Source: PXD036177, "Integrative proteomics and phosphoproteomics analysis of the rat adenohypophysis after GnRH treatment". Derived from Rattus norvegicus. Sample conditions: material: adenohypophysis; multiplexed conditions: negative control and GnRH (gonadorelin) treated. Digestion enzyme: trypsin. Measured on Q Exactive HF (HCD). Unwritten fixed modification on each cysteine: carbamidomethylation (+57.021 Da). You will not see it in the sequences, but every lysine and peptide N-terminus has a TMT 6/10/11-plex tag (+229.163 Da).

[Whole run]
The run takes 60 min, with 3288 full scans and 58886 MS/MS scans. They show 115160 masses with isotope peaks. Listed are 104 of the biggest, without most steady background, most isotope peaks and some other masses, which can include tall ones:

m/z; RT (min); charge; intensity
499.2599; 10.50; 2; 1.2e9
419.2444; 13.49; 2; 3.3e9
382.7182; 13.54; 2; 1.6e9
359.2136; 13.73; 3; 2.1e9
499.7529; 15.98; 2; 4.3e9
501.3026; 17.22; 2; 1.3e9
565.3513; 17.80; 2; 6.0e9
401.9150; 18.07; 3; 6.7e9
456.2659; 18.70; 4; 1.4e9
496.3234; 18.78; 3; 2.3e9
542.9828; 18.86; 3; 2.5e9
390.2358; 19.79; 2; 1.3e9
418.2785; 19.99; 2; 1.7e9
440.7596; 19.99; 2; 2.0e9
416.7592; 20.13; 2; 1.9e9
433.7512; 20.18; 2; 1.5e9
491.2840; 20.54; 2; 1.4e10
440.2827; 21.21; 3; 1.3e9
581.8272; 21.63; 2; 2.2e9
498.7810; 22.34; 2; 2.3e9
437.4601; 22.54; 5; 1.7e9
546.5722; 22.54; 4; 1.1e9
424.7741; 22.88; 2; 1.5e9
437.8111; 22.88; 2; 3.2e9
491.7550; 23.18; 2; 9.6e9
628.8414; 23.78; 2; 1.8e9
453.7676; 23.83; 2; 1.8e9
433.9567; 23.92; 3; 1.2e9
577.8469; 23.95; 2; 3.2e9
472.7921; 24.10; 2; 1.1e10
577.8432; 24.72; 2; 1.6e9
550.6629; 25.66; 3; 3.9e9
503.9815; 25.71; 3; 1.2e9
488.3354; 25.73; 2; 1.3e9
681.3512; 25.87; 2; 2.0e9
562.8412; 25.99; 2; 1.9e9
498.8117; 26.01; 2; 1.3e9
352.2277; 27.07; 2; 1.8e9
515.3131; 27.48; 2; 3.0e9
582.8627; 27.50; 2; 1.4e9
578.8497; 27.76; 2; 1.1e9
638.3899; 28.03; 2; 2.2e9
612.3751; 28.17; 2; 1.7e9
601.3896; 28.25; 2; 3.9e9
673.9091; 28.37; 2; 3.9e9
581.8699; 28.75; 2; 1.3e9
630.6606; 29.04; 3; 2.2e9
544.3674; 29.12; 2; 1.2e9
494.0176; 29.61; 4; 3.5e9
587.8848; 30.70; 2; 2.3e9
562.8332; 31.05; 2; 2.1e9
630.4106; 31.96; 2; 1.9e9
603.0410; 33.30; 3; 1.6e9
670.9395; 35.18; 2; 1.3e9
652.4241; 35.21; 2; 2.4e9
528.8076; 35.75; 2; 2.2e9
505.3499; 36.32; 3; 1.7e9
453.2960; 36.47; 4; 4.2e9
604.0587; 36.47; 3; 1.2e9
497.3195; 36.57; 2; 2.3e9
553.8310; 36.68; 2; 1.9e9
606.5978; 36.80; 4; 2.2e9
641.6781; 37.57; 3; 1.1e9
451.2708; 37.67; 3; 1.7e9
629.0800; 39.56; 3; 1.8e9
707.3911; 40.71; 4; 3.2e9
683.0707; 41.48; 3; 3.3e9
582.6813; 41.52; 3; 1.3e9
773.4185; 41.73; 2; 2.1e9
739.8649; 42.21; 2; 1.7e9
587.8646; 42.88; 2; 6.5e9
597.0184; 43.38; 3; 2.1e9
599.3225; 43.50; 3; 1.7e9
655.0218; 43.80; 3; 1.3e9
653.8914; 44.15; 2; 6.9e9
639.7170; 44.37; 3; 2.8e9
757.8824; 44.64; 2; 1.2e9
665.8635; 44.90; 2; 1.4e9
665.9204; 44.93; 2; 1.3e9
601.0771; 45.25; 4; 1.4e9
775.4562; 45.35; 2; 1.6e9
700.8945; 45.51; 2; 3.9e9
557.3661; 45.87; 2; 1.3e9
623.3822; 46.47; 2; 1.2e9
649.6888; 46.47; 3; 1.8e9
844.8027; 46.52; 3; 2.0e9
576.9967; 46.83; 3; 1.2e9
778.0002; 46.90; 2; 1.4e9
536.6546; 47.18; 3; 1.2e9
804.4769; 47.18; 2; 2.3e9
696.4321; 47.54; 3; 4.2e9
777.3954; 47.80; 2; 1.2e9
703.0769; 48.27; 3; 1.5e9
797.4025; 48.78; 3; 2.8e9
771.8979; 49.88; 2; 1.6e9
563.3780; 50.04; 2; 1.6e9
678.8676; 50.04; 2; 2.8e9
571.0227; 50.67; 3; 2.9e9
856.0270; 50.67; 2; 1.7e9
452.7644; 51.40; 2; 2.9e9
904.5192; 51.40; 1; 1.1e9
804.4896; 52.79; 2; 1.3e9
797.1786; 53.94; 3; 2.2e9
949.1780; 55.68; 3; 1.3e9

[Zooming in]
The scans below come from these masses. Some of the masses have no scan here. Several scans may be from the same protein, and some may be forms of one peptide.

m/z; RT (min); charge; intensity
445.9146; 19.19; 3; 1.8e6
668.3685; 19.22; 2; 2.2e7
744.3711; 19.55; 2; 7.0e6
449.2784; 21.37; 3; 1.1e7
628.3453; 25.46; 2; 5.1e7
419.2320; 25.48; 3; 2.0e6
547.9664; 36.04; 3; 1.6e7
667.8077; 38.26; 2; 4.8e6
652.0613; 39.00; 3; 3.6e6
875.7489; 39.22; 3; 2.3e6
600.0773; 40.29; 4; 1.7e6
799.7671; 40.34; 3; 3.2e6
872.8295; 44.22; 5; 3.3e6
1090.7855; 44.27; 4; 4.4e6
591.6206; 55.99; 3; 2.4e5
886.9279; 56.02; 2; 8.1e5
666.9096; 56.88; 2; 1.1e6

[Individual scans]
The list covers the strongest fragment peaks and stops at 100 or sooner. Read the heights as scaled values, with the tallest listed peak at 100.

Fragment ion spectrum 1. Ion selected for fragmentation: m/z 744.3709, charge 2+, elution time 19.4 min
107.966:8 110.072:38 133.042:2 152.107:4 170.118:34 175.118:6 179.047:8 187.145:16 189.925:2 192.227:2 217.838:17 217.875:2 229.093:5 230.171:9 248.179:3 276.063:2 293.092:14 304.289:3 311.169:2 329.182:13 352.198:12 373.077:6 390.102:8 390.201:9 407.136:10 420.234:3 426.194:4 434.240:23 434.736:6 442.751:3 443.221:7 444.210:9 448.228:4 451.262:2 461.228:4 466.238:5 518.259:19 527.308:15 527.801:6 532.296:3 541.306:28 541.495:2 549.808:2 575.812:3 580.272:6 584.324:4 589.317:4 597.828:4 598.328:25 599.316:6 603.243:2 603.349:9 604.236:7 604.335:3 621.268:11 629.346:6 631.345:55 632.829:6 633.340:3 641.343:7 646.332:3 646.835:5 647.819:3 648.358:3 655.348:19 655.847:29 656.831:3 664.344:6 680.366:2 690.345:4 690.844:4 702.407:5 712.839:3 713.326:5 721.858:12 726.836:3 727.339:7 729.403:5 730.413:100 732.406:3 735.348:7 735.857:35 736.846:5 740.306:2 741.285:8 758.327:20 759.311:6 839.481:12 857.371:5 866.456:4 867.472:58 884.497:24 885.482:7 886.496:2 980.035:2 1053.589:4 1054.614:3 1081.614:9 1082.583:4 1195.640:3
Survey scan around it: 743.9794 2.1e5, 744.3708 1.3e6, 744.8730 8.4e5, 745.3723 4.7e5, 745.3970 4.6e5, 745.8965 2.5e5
Plausible peptides: not identified

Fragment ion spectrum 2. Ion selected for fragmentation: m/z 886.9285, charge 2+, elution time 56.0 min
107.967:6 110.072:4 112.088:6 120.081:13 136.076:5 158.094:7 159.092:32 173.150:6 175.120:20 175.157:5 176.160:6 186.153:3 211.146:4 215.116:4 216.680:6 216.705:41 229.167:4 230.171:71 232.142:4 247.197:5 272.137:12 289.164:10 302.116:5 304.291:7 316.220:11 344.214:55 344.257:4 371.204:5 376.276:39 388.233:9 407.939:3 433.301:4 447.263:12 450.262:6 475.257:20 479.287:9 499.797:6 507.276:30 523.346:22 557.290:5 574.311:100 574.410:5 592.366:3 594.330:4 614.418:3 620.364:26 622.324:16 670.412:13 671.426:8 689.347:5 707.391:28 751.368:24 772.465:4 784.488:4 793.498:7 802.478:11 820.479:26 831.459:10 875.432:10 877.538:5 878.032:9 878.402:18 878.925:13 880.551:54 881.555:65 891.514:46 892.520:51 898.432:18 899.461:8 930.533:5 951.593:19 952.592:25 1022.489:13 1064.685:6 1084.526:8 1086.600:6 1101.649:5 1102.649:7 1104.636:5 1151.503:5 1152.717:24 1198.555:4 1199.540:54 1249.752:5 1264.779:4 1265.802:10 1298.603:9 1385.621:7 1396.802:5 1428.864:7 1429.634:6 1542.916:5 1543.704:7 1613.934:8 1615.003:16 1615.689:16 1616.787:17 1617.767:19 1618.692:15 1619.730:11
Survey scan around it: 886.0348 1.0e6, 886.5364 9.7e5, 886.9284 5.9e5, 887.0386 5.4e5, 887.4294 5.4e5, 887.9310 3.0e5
Plausible peptides:
1. NMFEFWDWVGGR | 99%
Peak identities: 175.12 is y1 | 232.14 is y2 | 289.16 is y3 | 388.23 is y4 | 574.31 is y5 | 689.35 is y6 | 875.43 is y7 | 1022.49 is y8 | 1298.60 is y10 | 1429.63 is y11 | 344.21 is b1 | 475.26 is b2 | 622.32 is b3 | 751.37 is b4 | 898.43 is b5 | 1084.53 is b6 | 1199.54 is b7 | 1385.62 is b8 | 158.09 is y1-NH3 | 215.12 is y2-NH3 | 272.14 is y3-NH3 | 371.20 is y4-NH3 | 557.29 is y5-NH3 | 316.22 is a1 | 447.26 is a2 | 594.33 is a3 | 878.40 is p-NH3^2+ | 112.09 is immonium R-NH3 | 120.08 is immonium F | 159.09 is immonium W | 230.17 is tag ion
Probable co-eluting peptide: NYLSLAPLFFK, charge 2, m/z 886.03; its peaks: 376.28 is y1 | 507.28 is b2 | 523.35 is y2 | 620.36 is b3 | 670.41 is y3 | 707.39 is b4 | 820.48 is b5 | 880.55 is y5 | 891.51 is b6 | 951.59 is y6 | 1101.65 is b8

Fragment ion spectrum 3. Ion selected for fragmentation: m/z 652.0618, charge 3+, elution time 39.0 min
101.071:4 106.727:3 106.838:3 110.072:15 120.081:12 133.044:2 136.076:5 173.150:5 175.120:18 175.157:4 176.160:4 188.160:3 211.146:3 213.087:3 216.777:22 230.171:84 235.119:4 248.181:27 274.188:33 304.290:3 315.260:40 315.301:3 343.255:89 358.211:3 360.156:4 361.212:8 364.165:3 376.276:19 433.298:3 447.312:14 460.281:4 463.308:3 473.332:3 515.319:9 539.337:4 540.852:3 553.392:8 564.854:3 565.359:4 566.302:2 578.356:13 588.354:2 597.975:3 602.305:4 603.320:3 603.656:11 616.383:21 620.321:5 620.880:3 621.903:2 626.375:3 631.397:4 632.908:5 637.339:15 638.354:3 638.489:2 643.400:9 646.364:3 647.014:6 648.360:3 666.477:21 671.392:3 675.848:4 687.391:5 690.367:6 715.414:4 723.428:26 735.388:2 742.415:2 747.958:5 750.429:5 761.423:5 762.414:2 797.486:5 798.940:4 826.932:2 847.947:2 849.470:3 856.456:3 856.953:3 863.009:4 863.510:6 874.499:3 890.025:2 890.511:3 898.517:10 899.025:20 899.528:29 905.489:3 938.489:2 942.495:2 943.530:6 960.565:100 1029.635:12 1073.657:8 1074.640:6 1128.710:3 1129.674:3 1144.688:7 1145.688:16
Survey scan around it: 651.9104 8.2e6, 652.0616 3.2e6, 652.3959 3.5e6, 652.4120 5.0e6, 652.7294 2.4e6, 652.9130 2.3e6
Plausible peptides:
1. MVTEALKPYSK | 90%
Peak identities: 376.28 is y1 | 463.31 is y2 | 626.38 is y3 | 723.43 is y4 | 540.85 is y5^2+ | 632.91 is y7^2+ | 747.96 is y9^2+ | 797.49 is y10^2+ | 361.21 is b1 | 460.28 is b2 | 690.37 is b4 | 761.42 is b5 | 874.50 is b6 | 616.38 is b7^2+ | 136.08 is immonium Y | 230.17 is tag ion

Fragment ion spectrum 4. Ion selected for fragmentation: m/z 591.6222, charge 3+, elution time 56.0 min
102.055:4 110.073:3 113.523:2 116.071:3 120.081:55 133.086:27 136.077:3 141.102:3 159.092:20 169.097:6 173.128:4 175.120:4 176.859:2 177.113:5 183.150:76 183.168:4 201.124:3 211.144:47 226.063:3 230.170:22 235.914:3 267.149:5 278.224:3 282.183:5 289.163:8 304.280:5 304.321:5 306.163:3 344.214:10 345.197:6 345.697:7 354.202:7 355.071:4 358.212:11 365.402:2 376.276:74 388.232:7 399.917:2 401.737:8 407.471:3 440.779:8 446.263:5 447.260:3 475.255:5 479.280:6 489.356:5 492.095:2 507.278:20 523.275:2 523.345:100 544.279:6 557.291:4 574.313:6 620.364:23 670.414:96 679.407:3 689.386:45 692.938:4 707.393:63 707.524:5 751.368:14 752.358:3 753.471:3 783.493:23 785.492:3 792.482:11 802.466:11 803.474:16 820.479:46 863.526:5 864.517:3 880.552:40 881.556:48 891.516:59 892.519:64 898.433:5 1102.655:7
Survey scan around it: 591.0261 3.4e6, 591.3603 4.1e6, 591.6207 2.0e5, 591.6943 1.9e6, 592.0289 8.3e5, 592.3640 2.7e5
The same neutral mass as scan 2, in a different charge state and at about the same time. Recurring here: scan 2's b1, b2, b4, b5, y1, y3, y4 and y5.
Plausible peptides:
1. NMFEFWDWVGGR | 90%
Peak identities: 175.12 is y1 | 289.16 is y3 | 388.23 is y4 | 574.31 is y5 | 344.21 is b1 | 475.26 is b2 | 751.37 is b4 | 898.43 is b5 | 557.29 is y5-NH3 | 447.26 is a2 | 102.06 is immonium E | 120.08 is immonium F | 159.09 is immonium W | 230.17 is tag ion
Probable co-eluting peptide: NYLSLAPLFFK, charge 3, m/z 591.03; its peaks: 376.28 is y1 | 507.28 is b2 | 523.35 is y2 | 620.36 is b3 | 670.41 is y3 | 707.39 is b4 | 820.48 is b5 | 880.55 is y5 | 891.52 is b6

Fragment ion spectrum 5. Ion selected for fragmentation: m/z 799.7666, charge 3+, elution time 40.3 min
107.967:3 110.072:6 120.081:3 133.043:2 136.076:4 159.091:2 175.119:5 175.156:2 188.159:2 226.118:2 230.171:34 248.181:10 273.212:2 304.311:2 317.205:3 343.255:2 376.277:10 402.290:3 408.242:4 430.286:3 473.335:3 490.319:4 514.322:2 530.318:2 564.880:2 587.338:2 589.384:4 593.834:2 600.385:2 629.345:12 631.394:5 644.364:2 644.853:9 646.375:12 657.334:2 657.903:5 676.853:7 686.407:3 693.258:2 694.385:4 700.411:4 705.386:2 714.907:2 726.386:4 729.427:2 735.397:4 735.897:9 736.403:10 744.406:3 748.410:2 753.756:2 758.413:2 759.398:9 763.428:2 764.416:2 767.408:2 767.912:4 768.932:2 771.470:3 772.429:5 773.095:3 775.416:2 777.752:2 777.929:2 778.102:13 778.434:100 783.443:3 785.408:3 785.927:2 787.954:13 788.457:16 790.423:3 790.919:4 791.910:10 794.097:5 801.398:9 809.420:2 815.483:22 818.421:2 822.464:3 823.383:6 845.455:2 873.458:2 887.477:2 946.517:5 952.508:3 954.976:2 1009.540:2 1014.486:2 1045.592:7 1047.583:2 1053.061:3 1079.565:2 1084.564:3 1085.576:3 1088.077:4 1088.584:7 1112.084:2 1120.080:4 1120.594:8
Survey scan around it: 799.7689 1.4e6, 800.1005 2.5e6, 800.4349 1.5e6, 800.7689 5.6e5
Plausible peptides:
1. SIM(ox)MDGKDVMPEVNK | 65%
2. SIMM(ox)DGKDVMPEVNK | 35%
These differ only in where the modification sits.
Peak identities (top candidate): 376.28 is y1 | 490.32 is y2 | 589.38 is y3 | 815.48 is y5 | 408.24 is y5^2+ | 946.52 is y6 | 1045.59 is y7 | 787.95 is y10^2+ | 845.46 is y11^2+ | 317.21 is b1 | 430.29 is b2 | 823.38 is b5 | 676.85 is b8^2+ | 726.39 is b9^2+ | 791.91 is b10^2+ | 700.41 is y4-H2O | 644.36 is b4-CH4SO | 402.29 is a2 | 778.43 is p-CH4SO^3+ | 794.10 is p-NH3^3+ | 530.32 is DGK internal | 230.17 is tag ion | 788.46 is y10^2+ 13C

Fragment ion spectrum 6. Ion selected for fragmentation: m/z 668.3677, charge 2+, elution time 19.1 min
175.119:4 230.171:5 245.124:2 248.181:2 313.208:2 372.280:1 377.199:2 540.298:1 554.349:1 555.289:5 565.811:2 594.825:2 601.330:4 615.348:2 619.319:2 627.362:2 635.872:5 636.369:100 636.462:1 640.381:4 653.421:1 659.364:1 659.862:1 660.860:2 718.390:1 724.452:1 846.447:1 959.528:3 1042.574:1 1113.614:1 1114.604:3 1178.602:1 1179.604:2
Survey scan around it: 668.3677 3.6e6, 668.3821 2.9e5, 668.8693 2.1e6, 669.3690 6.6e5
Plausible peptides:
1. M(ox)LQVASQASR | 90%
Peak identities: 175.12 is y1 | 619.32 is y6 | 718.39 is y7 | 846.45 is y8 | 959.53 is y9 | 245.12 is y2-NH3 | 554.35 is b3-CH4SO | 601.33 is b3-NH3 | 653.42 is b4-CH4SO | 636.37 is p-CH4SO^2+ | 659.36 is p-H2O^2+ | 659.86 is p-NH3^2+ | 230.17 is tag ion

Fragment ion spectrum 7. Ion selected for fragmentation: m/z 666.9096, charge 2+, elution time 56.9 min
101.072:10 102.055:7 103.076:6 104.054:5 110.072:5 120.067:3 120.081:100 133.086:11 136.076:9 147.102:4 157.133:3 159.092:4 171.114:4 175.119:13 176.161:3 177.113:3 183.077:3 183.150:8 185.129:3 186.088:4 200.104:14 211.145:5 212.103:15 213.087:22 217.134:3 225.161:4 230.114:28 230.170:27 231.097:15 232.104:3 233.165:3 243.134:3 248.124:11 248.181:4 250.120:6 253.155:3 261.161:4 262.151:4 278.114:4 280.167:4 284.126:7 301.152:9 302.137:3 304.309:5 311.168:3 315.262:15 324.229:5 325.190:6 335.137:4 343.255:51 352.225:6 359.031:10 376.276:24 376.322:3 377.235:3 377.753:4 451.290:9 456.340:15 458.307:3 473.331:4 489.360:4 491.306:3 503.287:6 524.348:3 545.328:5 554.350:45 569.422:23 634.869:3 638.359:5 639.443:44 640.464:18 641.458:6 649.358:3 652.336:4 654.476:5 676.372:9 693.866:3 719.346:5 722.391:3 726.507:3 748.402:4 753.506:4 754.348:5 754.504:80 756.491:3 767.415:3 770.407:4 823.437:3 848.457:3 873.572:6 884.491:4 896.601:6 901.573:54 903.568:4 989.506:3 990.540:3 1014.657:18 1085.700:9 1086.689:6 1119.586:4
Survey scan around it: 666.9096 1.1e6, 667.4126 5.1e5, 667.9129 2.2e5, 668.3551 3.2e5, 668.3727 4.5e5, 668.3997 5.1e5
Plausible peptides:
1. ILLANFLAQT | 99%
Peak identities: 120.07 is y1 | 248.12 is y2 | 343.26 is b1 | 456.34 is b2 | 569.42 is b3 | 640.46 is b4 | 754.50 is b5 | 901.57 is b6 | 1014.66 is b7 | 1085.70 is b8 | 102.06 is y1-H2O | 230.11 is y2-H2O | 231.10 is y2-NH3 | 301.15 is y3-H2O | 302.14 is y3-NH3 | 315.26 is a1 | 726.51 is a5 | 873.57 is a6 | 157.13 is LA-CO internal | 185.13 is LA internal | 186.09 is AN internal | 200.10 is AQ internal | 233.17 is FL-CO internal | 261.16 is FL internal | 101.07 is immonium Q | 120.08 is immonium F | 230.17 is tag ion

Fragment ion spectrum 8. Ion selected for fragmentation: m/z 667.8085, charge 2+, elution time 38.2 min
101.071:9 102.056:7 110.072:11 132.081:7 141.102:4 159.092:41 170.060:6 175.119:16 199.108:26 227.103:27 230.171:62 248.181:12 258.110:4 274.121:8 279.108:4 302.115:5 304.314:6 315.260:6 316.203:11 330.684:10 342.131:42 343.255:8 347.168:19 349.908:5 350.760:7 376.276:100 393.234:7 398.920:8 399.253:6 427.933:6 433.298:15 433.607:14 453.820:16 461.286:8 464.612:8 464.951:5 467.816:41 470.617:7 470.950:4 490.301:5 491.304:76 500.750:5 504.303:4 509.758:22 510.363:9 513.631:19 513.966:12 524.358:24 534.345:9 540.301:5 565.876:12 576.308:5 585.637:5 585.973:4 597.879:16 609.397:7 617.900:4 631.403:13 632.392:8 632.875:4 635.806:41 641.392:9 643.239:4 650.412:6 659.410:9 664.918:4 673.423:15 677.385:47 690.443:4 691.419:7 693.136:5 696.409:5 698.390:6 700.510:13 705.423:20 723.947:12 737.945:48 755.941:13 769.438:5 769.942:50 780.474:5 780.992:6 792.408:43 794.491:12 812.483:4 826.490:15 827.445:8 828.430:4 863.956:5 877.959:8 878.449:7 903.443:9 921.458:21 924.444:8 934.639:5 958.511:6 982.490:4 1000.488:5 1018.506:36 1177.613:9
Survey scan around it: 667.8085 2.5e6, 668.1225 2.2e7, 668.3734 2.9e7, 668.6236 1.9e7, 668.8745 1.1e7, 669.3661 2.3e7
Plausible peptides: no confident match

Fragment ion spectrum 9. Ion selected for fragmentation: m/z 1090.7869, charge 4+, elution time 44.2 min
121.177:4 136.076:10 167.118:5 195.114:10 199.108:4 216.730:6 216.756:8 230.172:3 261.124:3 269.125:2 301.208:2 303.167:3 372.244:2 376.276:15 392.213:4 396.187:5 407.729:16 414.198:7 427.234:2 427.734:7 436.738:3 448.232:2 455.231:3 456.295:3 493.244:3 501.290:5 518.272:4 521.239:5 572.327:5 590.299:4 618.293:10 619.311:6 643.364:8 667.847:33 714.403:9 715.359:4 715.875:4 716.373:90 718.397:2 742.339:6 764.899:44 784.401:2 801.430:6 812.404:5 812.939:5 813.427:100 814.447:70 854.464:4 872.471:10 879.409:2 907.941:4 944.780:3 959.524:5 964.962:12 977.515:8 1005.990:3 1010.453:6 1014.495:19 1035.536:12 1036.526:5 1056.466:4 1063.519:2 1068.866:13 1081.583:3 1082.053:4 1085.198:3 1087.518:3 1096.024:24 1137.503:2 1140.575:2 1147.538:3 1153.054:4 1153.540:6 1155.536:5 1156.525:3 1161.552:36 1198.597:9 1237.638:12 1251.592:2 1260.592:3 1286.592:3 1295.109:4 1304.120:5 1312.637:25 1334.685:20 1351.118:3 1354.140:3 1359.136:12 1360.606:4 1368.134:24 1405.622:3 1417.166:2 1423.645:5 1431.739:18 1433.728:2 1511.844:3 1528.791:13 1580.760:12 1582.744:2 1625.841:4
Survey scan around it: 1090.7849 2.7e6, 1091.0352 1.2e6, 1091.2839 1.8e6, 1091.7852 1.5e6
Plausible peptides:
1. AAEAAASAYYNPGNPHNVYMPTSQPPPPPYYPPEDK | 99%
Peak identities: 376.28 is y1 | 814.45 is y5 | 407.73 is y5^2+ | 977.52 is y6 | 1140.58 is y7 | 1237.64 is y8 | 1334.69 is y9 | 667.85 is y9^2+ | 1431.74 is y10 | 716.37 is y10^2+ | 1528.79 is y11 | 764.90 is y11^2+ | 1625.84 is y12 | 813.43 is y12^2+ | 301.21 is b1 | 372.24 is b2 | 501.29 is b3 | 572.33 is b4 | 643.36 is b5 | 714.40 is b6 | 801.43 is b7 | 872.47 is b8 | 1035.54 is b9 | 1198.60 is b10 | 1312.64 is b11 | 1580.76 is b14 | 907.94 is b16^2+ | 964.96 is b17^2+ | 1014.50 is b18^2+ | 1096.02 is b19^2+ | 1161.55 is b20^2+ | 1260.59 is b22^2+ | 1304.12 is b23^2+ | 1368.13 is b24^2+ | 854.46 is b8-H2O | 1005.99 is b18-NH3^2+ | 1087.52 is b19-NH3^2+ | 1251.59 is b22-H2O^2+ | 1295.11 is b23-H2O^2+ | 1359.14 is b24-H2O^2+ | 167.12 is PP-CO internal | 195.11 is PP internal | 199.11 is PT internal | 261.12 is PY internal | 269.13 is NPG internal | 414.20 is PTSQ internal | 448.23 is PHNV internal | 455.23 is PPPY internal | 521.24 is PPYY internal | 618.29 is PPPYY internal | 742.34 is PHNVYM internal | 136.08 is immonium Y | 230.17 is tag ion

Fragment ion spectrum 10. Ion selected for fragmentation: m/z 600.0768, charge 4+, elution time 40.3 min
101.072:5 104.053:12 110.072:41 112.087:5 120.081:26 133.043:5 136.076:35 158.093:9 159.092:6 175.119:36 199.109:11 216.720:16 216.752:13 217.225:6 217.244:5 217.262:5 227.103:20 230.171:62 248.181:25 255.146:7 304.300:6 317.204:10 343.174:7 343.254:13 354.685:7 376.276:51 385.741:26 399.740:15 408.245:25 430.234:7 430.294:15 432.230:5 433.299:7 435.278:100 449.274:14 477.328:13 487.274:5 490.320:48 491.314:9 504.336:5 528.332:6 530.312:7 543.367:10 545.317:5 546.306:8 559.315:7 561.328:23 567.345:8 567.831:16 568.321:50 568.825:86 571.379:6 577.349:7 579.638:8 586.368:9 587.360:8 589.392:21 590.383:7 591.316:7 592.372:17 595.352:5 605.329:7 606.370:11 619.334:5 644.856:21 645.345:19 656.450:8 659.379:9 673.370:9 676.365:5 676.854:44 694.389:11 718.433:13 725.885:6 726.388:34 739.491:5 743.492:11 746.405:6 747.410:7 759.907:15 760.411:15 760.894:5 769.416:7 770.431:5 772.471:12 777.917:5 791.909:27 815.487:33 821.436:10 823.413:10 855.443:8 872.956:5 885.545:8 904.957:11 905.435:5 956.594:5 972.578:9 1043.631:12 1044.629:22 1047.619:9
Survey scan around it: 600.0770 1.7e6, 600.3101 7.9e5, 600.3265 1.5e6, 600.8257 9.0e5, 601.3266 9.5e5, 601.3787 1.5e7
Plausible peptides:
1. SIMM(ox)DGKDVMPEVNK | 95%
Peak identities: 376.28 is y1 | 490.32 is y2 | 589.39 is y3 | 718.43 is y4 | 815.49 is y5 | 408.25 is y5^2+ | 317.20 is b1 | 561.33 is b3 | 619.33 is b7^2+ | 676.85 is b8^2+ | 726.39 is b9^2+ | 791.91 is b10^2+ | 904.96 is b12^2+ | 571.38 is y3-H2O | 530.31 is DGK internal | 645.35 is DGKD internal | 104.05 is immonium M | 230.17 is tag ion

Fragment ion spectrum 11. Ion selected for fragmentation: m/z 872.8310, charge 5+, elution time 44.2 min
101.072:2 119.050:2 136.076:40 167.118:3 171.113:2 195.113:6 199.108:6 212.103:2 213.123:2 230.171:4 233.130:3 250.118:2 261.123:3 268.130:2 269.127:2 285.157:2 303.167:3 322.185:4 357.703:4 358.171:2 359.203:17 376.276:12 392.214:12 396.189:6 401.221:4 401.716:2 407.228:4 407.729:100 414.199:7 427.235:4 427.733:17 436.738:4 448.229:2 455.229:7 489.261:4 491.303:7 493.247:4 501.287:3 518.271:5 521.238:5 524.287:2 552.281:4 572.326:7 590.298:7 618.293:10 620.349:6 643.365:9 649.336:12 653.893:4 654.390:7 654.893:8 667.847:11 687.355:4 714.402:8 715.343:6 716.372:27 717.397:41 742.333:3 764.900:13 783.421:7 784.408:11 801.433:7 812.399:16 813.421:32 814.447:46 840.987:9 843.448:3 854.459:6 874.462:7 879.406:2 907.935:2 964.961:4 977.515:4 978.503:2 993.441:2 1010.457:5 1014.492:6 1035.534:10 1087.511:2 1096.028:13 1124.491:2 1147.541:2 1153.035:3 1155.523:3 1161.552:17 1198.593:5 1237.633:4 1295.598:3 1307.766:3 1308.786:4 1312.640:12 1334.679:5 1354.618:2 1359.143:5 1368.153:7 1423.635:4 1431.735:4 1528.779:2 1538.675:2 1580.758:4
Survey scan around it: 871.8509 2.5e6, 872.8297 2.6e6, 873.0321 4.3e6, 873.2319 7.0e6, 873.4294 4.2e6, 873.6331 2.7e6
Same neutral mass as scan 9, in a different charge state and at about the same time. Shared peaks include scan 9's y8, y9, y9^2+, y10, y10^2+, y11, y11^2+ and y12^2+.
Plausible peptides:
1. AAEAAASAYYNPGNPHNVYMPTSQPPPPPYYPPEDK | 99%
Peak identities: 376.28 is y1 | 491.30 is y2 | 620.35 is y3 | 717.40 is y4 | 359.20 is y4^2+ | 814.45 is y5 | 407.73 is y5^2+ | 977.52 is y6 | 489.26 is y6^2+ | 1237.63 is y8 | 1334.68 is y9 | 667.85 is y9^2+ | 1431.74 is y10 | 716.37 is y10^2+ | 1528.78 is y11 | 764.90 is y11^2+ | 813.42 is y12^2+ | 501.29 is b3 | 572.33 is b4 | 643.37 is b5 | 714.40 is b6 | 801.43 is b7 | 1035.53 is b9 | 1198.59 is b10 | 1312.64 is b11 | 1580.76 is b14 | 907.94 is b16^2+ | 964.96 is b17^2+ | 1014.49 is b18^2+ | 1096.03 is b19^2+ | 1161.55 is b20^2+ | 1368.15 is b24^2+ | 783.42 is b7-H2O | 854.46 is b8-H2O | 1295.60 is b11-NH3 | 1087.51 is b19-NH3^2+ | 1153.04 is b20-NH3^2+ | 1359.14 is b24-H2O^2+ | 167.12 is PP-CO internal | 171.11 is PT-CO internal | 195.11 is PP internal | 199.11 is PT internal | 212.10 is NP internal | 233.13 is PY-CO internal | 261.12 is PY internal | 269.13 is NPG internal | 414.20 is PTSQ internal | 448.23 is PHNV internal | 455.23 is PPPY internal | 521.24 is PPYY internal | 552.28 is PPPPY internal | 618.29 is PPPYY internal | 649.34 is PPPPPY internal | 715.34 is PPPPYY internal | 742.33 is PHNVYM internal | 101.07 is immonium Q | 136.08 is immonium Y | 230.17 is tag ion

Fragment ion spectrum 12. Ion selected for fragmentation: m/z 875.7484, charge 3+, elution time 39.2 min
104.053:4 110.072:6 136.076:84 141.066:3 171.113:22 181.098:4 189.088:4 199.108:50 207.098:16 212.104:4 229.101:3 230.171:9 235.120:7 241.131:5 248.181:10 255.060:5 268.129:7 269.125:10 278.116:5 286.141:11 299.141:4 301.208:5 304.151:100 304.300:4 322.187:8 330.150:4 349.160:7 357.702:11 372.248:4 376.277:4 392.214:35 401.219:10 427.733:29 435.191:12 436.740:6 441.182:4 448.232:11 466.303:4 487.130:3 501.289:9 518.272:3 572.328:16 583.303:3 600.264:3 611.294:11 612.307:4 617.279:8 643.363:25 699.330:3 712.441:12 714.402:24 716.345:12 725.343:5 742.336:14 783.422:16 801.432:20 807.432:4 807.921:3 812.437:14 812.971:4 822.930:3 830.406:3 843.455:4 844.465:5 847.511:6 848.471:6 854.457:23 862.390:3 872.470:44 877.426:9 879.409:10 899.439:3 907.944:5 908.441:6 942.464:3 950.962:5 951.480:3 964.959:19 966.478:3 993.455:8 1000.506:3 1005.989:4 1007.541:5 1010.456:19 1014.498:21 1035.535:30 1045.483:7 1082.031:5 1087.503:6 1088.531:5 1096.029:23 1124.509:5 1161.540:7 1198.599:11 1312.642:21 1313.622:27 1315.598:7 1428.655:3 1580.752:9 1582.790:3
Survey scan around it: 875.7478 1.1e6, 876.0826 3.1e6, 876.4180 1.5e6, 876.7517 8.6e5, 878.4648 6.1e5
Against scan 9, this peptide measures about 1734.90 Da lighter. Recurring here: that scan's b10, b11, b14, b16^2+, b17^2+, b18^2+, b19^2+ and b20^2+.
Plausible peptides:
1. AAEAAASAYYNPGNPHNVYMPTS | 99%
Peak identities: 207.10 is y2 | 304.15 is y3 | 435.19 is y4 | 1045.48 is y9 | 301.21 is b1 | 372.25 is b2 | 501.29 is b3 | 572.33 is b4 | 643.36 is b5 | 714.40 is b6 | 801.43 is b7 | 872.47 is b8 | 1035.54 is b9 | 1198.60 is b10 | 1312.64 is b11 | 1580.75 is b14 | 907.94 is b16^2+ | 964.96 is b17^2+ | 1014.50 is b18^2+ | 1096.03 is b19^2+ | 1161.54 is b20^2+ | 189.09 is y2-H2O | 286.14 is y3-H2O | 600.26 is y11-NH3^2+ | 783.42 is b7-H2O | 854.46 is b8-H2O | 1005.99 is b18-NH3^2+ | 1087.50 is b19-NH3^2+ | 1007.54 is a9 | 171.11 is PT-CO internal | 181.10 is PT-H2O internal | 199.11 is PT internal | 212.10 is NP internal | 229.10 is MP internal | 235.12 is PH internal | 269.13 is NPG internal | 278.12 is YN internal | 330.15 is MPT internal | 441.18 is YYN internal | 448.23 is PHNV internal | 611.29 is PHNVY internal | 617.28 is PGNPHN internal | 742.34 is PHNVYM internal | 104.05 is immonium M | 110.07 is immonium H | 136.08 is immonium Y | 230.17 is tag ion | 908.44 is b16^2+ 13C

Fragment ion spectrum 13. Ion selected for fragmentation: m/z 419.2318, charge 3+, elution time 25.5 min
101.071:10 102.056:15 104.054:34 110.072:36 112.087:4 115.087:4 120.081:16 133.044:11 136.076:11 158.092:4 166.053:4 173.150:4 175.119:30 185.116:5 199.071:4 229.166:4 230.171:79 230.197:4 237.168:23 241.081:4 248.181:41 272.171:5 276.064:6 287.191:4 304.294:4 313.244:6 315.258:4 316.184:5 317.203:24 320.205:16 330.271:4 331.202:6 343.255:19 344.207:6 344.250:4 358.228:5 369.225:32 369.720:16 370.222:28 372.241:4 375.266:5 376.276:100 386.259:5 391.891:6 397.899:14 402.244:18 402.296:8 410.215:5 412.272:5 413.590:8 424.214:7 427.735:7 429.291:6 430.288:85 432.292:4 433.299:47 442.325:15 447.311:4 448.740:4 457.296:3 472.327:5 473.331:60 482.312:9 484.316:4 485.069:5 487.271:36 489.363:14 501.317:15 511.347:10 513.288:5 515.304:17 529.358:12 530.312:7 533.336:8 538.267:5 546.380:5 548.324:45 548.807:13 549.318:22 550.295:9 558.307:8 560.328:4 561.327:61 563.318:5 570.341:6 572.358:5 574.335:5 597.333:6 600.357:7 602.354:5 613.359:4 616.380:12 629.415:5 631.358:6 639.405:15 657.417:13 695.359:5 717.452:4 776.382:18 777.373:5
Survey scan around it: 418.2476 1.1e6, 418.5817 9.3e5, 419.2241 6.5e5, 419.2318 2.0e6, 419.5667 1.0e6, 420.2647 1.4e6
Against scan 10, this peptide measures about 1141.60 Da lighter. Recurring here: that scan's b1, b3 and y1.
Plausible peptides:
1. SIMM(ox)DGK | 99%
Peak identities: 376.28 is y1 | 433.30 is y2 | 548.32 is y3 | 695.36 is y4 | 317.20 is b1 | 430.29 is b2 | 561.33 is b3 | 530.31 is y3-H2O | 631.36 is y4-CH4SO | 412.27 is b2-H2O | 402.30 is a2 | 533.34 is a3 | 397.90 is p-CH4SO^3+ | 104.05 is immonium M | 230.17 is tag ion
Probable co-eluting peptide: TAVCDIPPR, charge 3, m/z 419.90; its peaks: 175.12 is y1 | 272.17 is y2 | 369.23 is y3 | 482.31 is y4 | 597.33 is y5 | 776.38 is b5

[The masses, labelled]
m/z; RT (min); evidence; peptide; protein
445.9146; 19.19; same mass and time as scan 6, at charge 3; M(ox)LQVASQASR; Wbp2
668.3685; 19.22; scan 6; M(ox)LQVASQASR; Wbp2
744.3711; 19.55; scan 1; unassigned; -
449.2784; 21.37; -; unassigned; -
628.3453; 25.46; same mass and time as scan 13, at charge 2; SIMM(ox)DGK; Gpi
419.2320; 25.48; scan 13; SIMM(ox)DGK; Gpi
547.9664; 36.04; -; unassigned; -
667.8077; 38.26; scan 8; unassigned; -
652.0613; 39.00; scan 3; MVTEALKPYSK; Gpi
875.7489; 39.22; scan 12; AAEAAASAYYNPGNPHNVYMPTS; Wbp2
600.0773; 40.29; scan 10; SIMM(ox)DGKDVMPEVNK; Gpi
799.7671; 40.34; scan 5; SIM(ox)MDGKDVMPEVNK (site uncertain); Gpi
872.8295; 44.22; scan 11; AAEAAASAYYNPGNPHNVYMPTSQPPPPPYYPPEDK; Wbp2
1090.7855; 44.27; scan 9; AAEAAASAYYNPGNPHNVYMPTSQPPPPPYYPPEDK; Wbp2
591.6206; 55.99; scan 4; NMFEFWDWVGGR; Gpi
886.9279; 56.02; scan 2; NMFEFWDWVGGR; Gpi
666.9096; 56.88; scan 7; ILLANFLAQT; Gpi

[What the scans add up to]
- Scans 2, 3, 4, 5, 7, 10 and 13: 5 peptides of Glucose-6-phosphate isomerase (Gpi, Q6P6V0). These scans cover residues 110-124, 166-176, 262-273 and 424-433 of its 558 residues.
- Scans 6, 9, 11 and 12: 3 peptides of WW domain-binding protein 2 (Wbp2, Q8R478). These scans cover residues 126-135 and 224-259 of its 262 residues.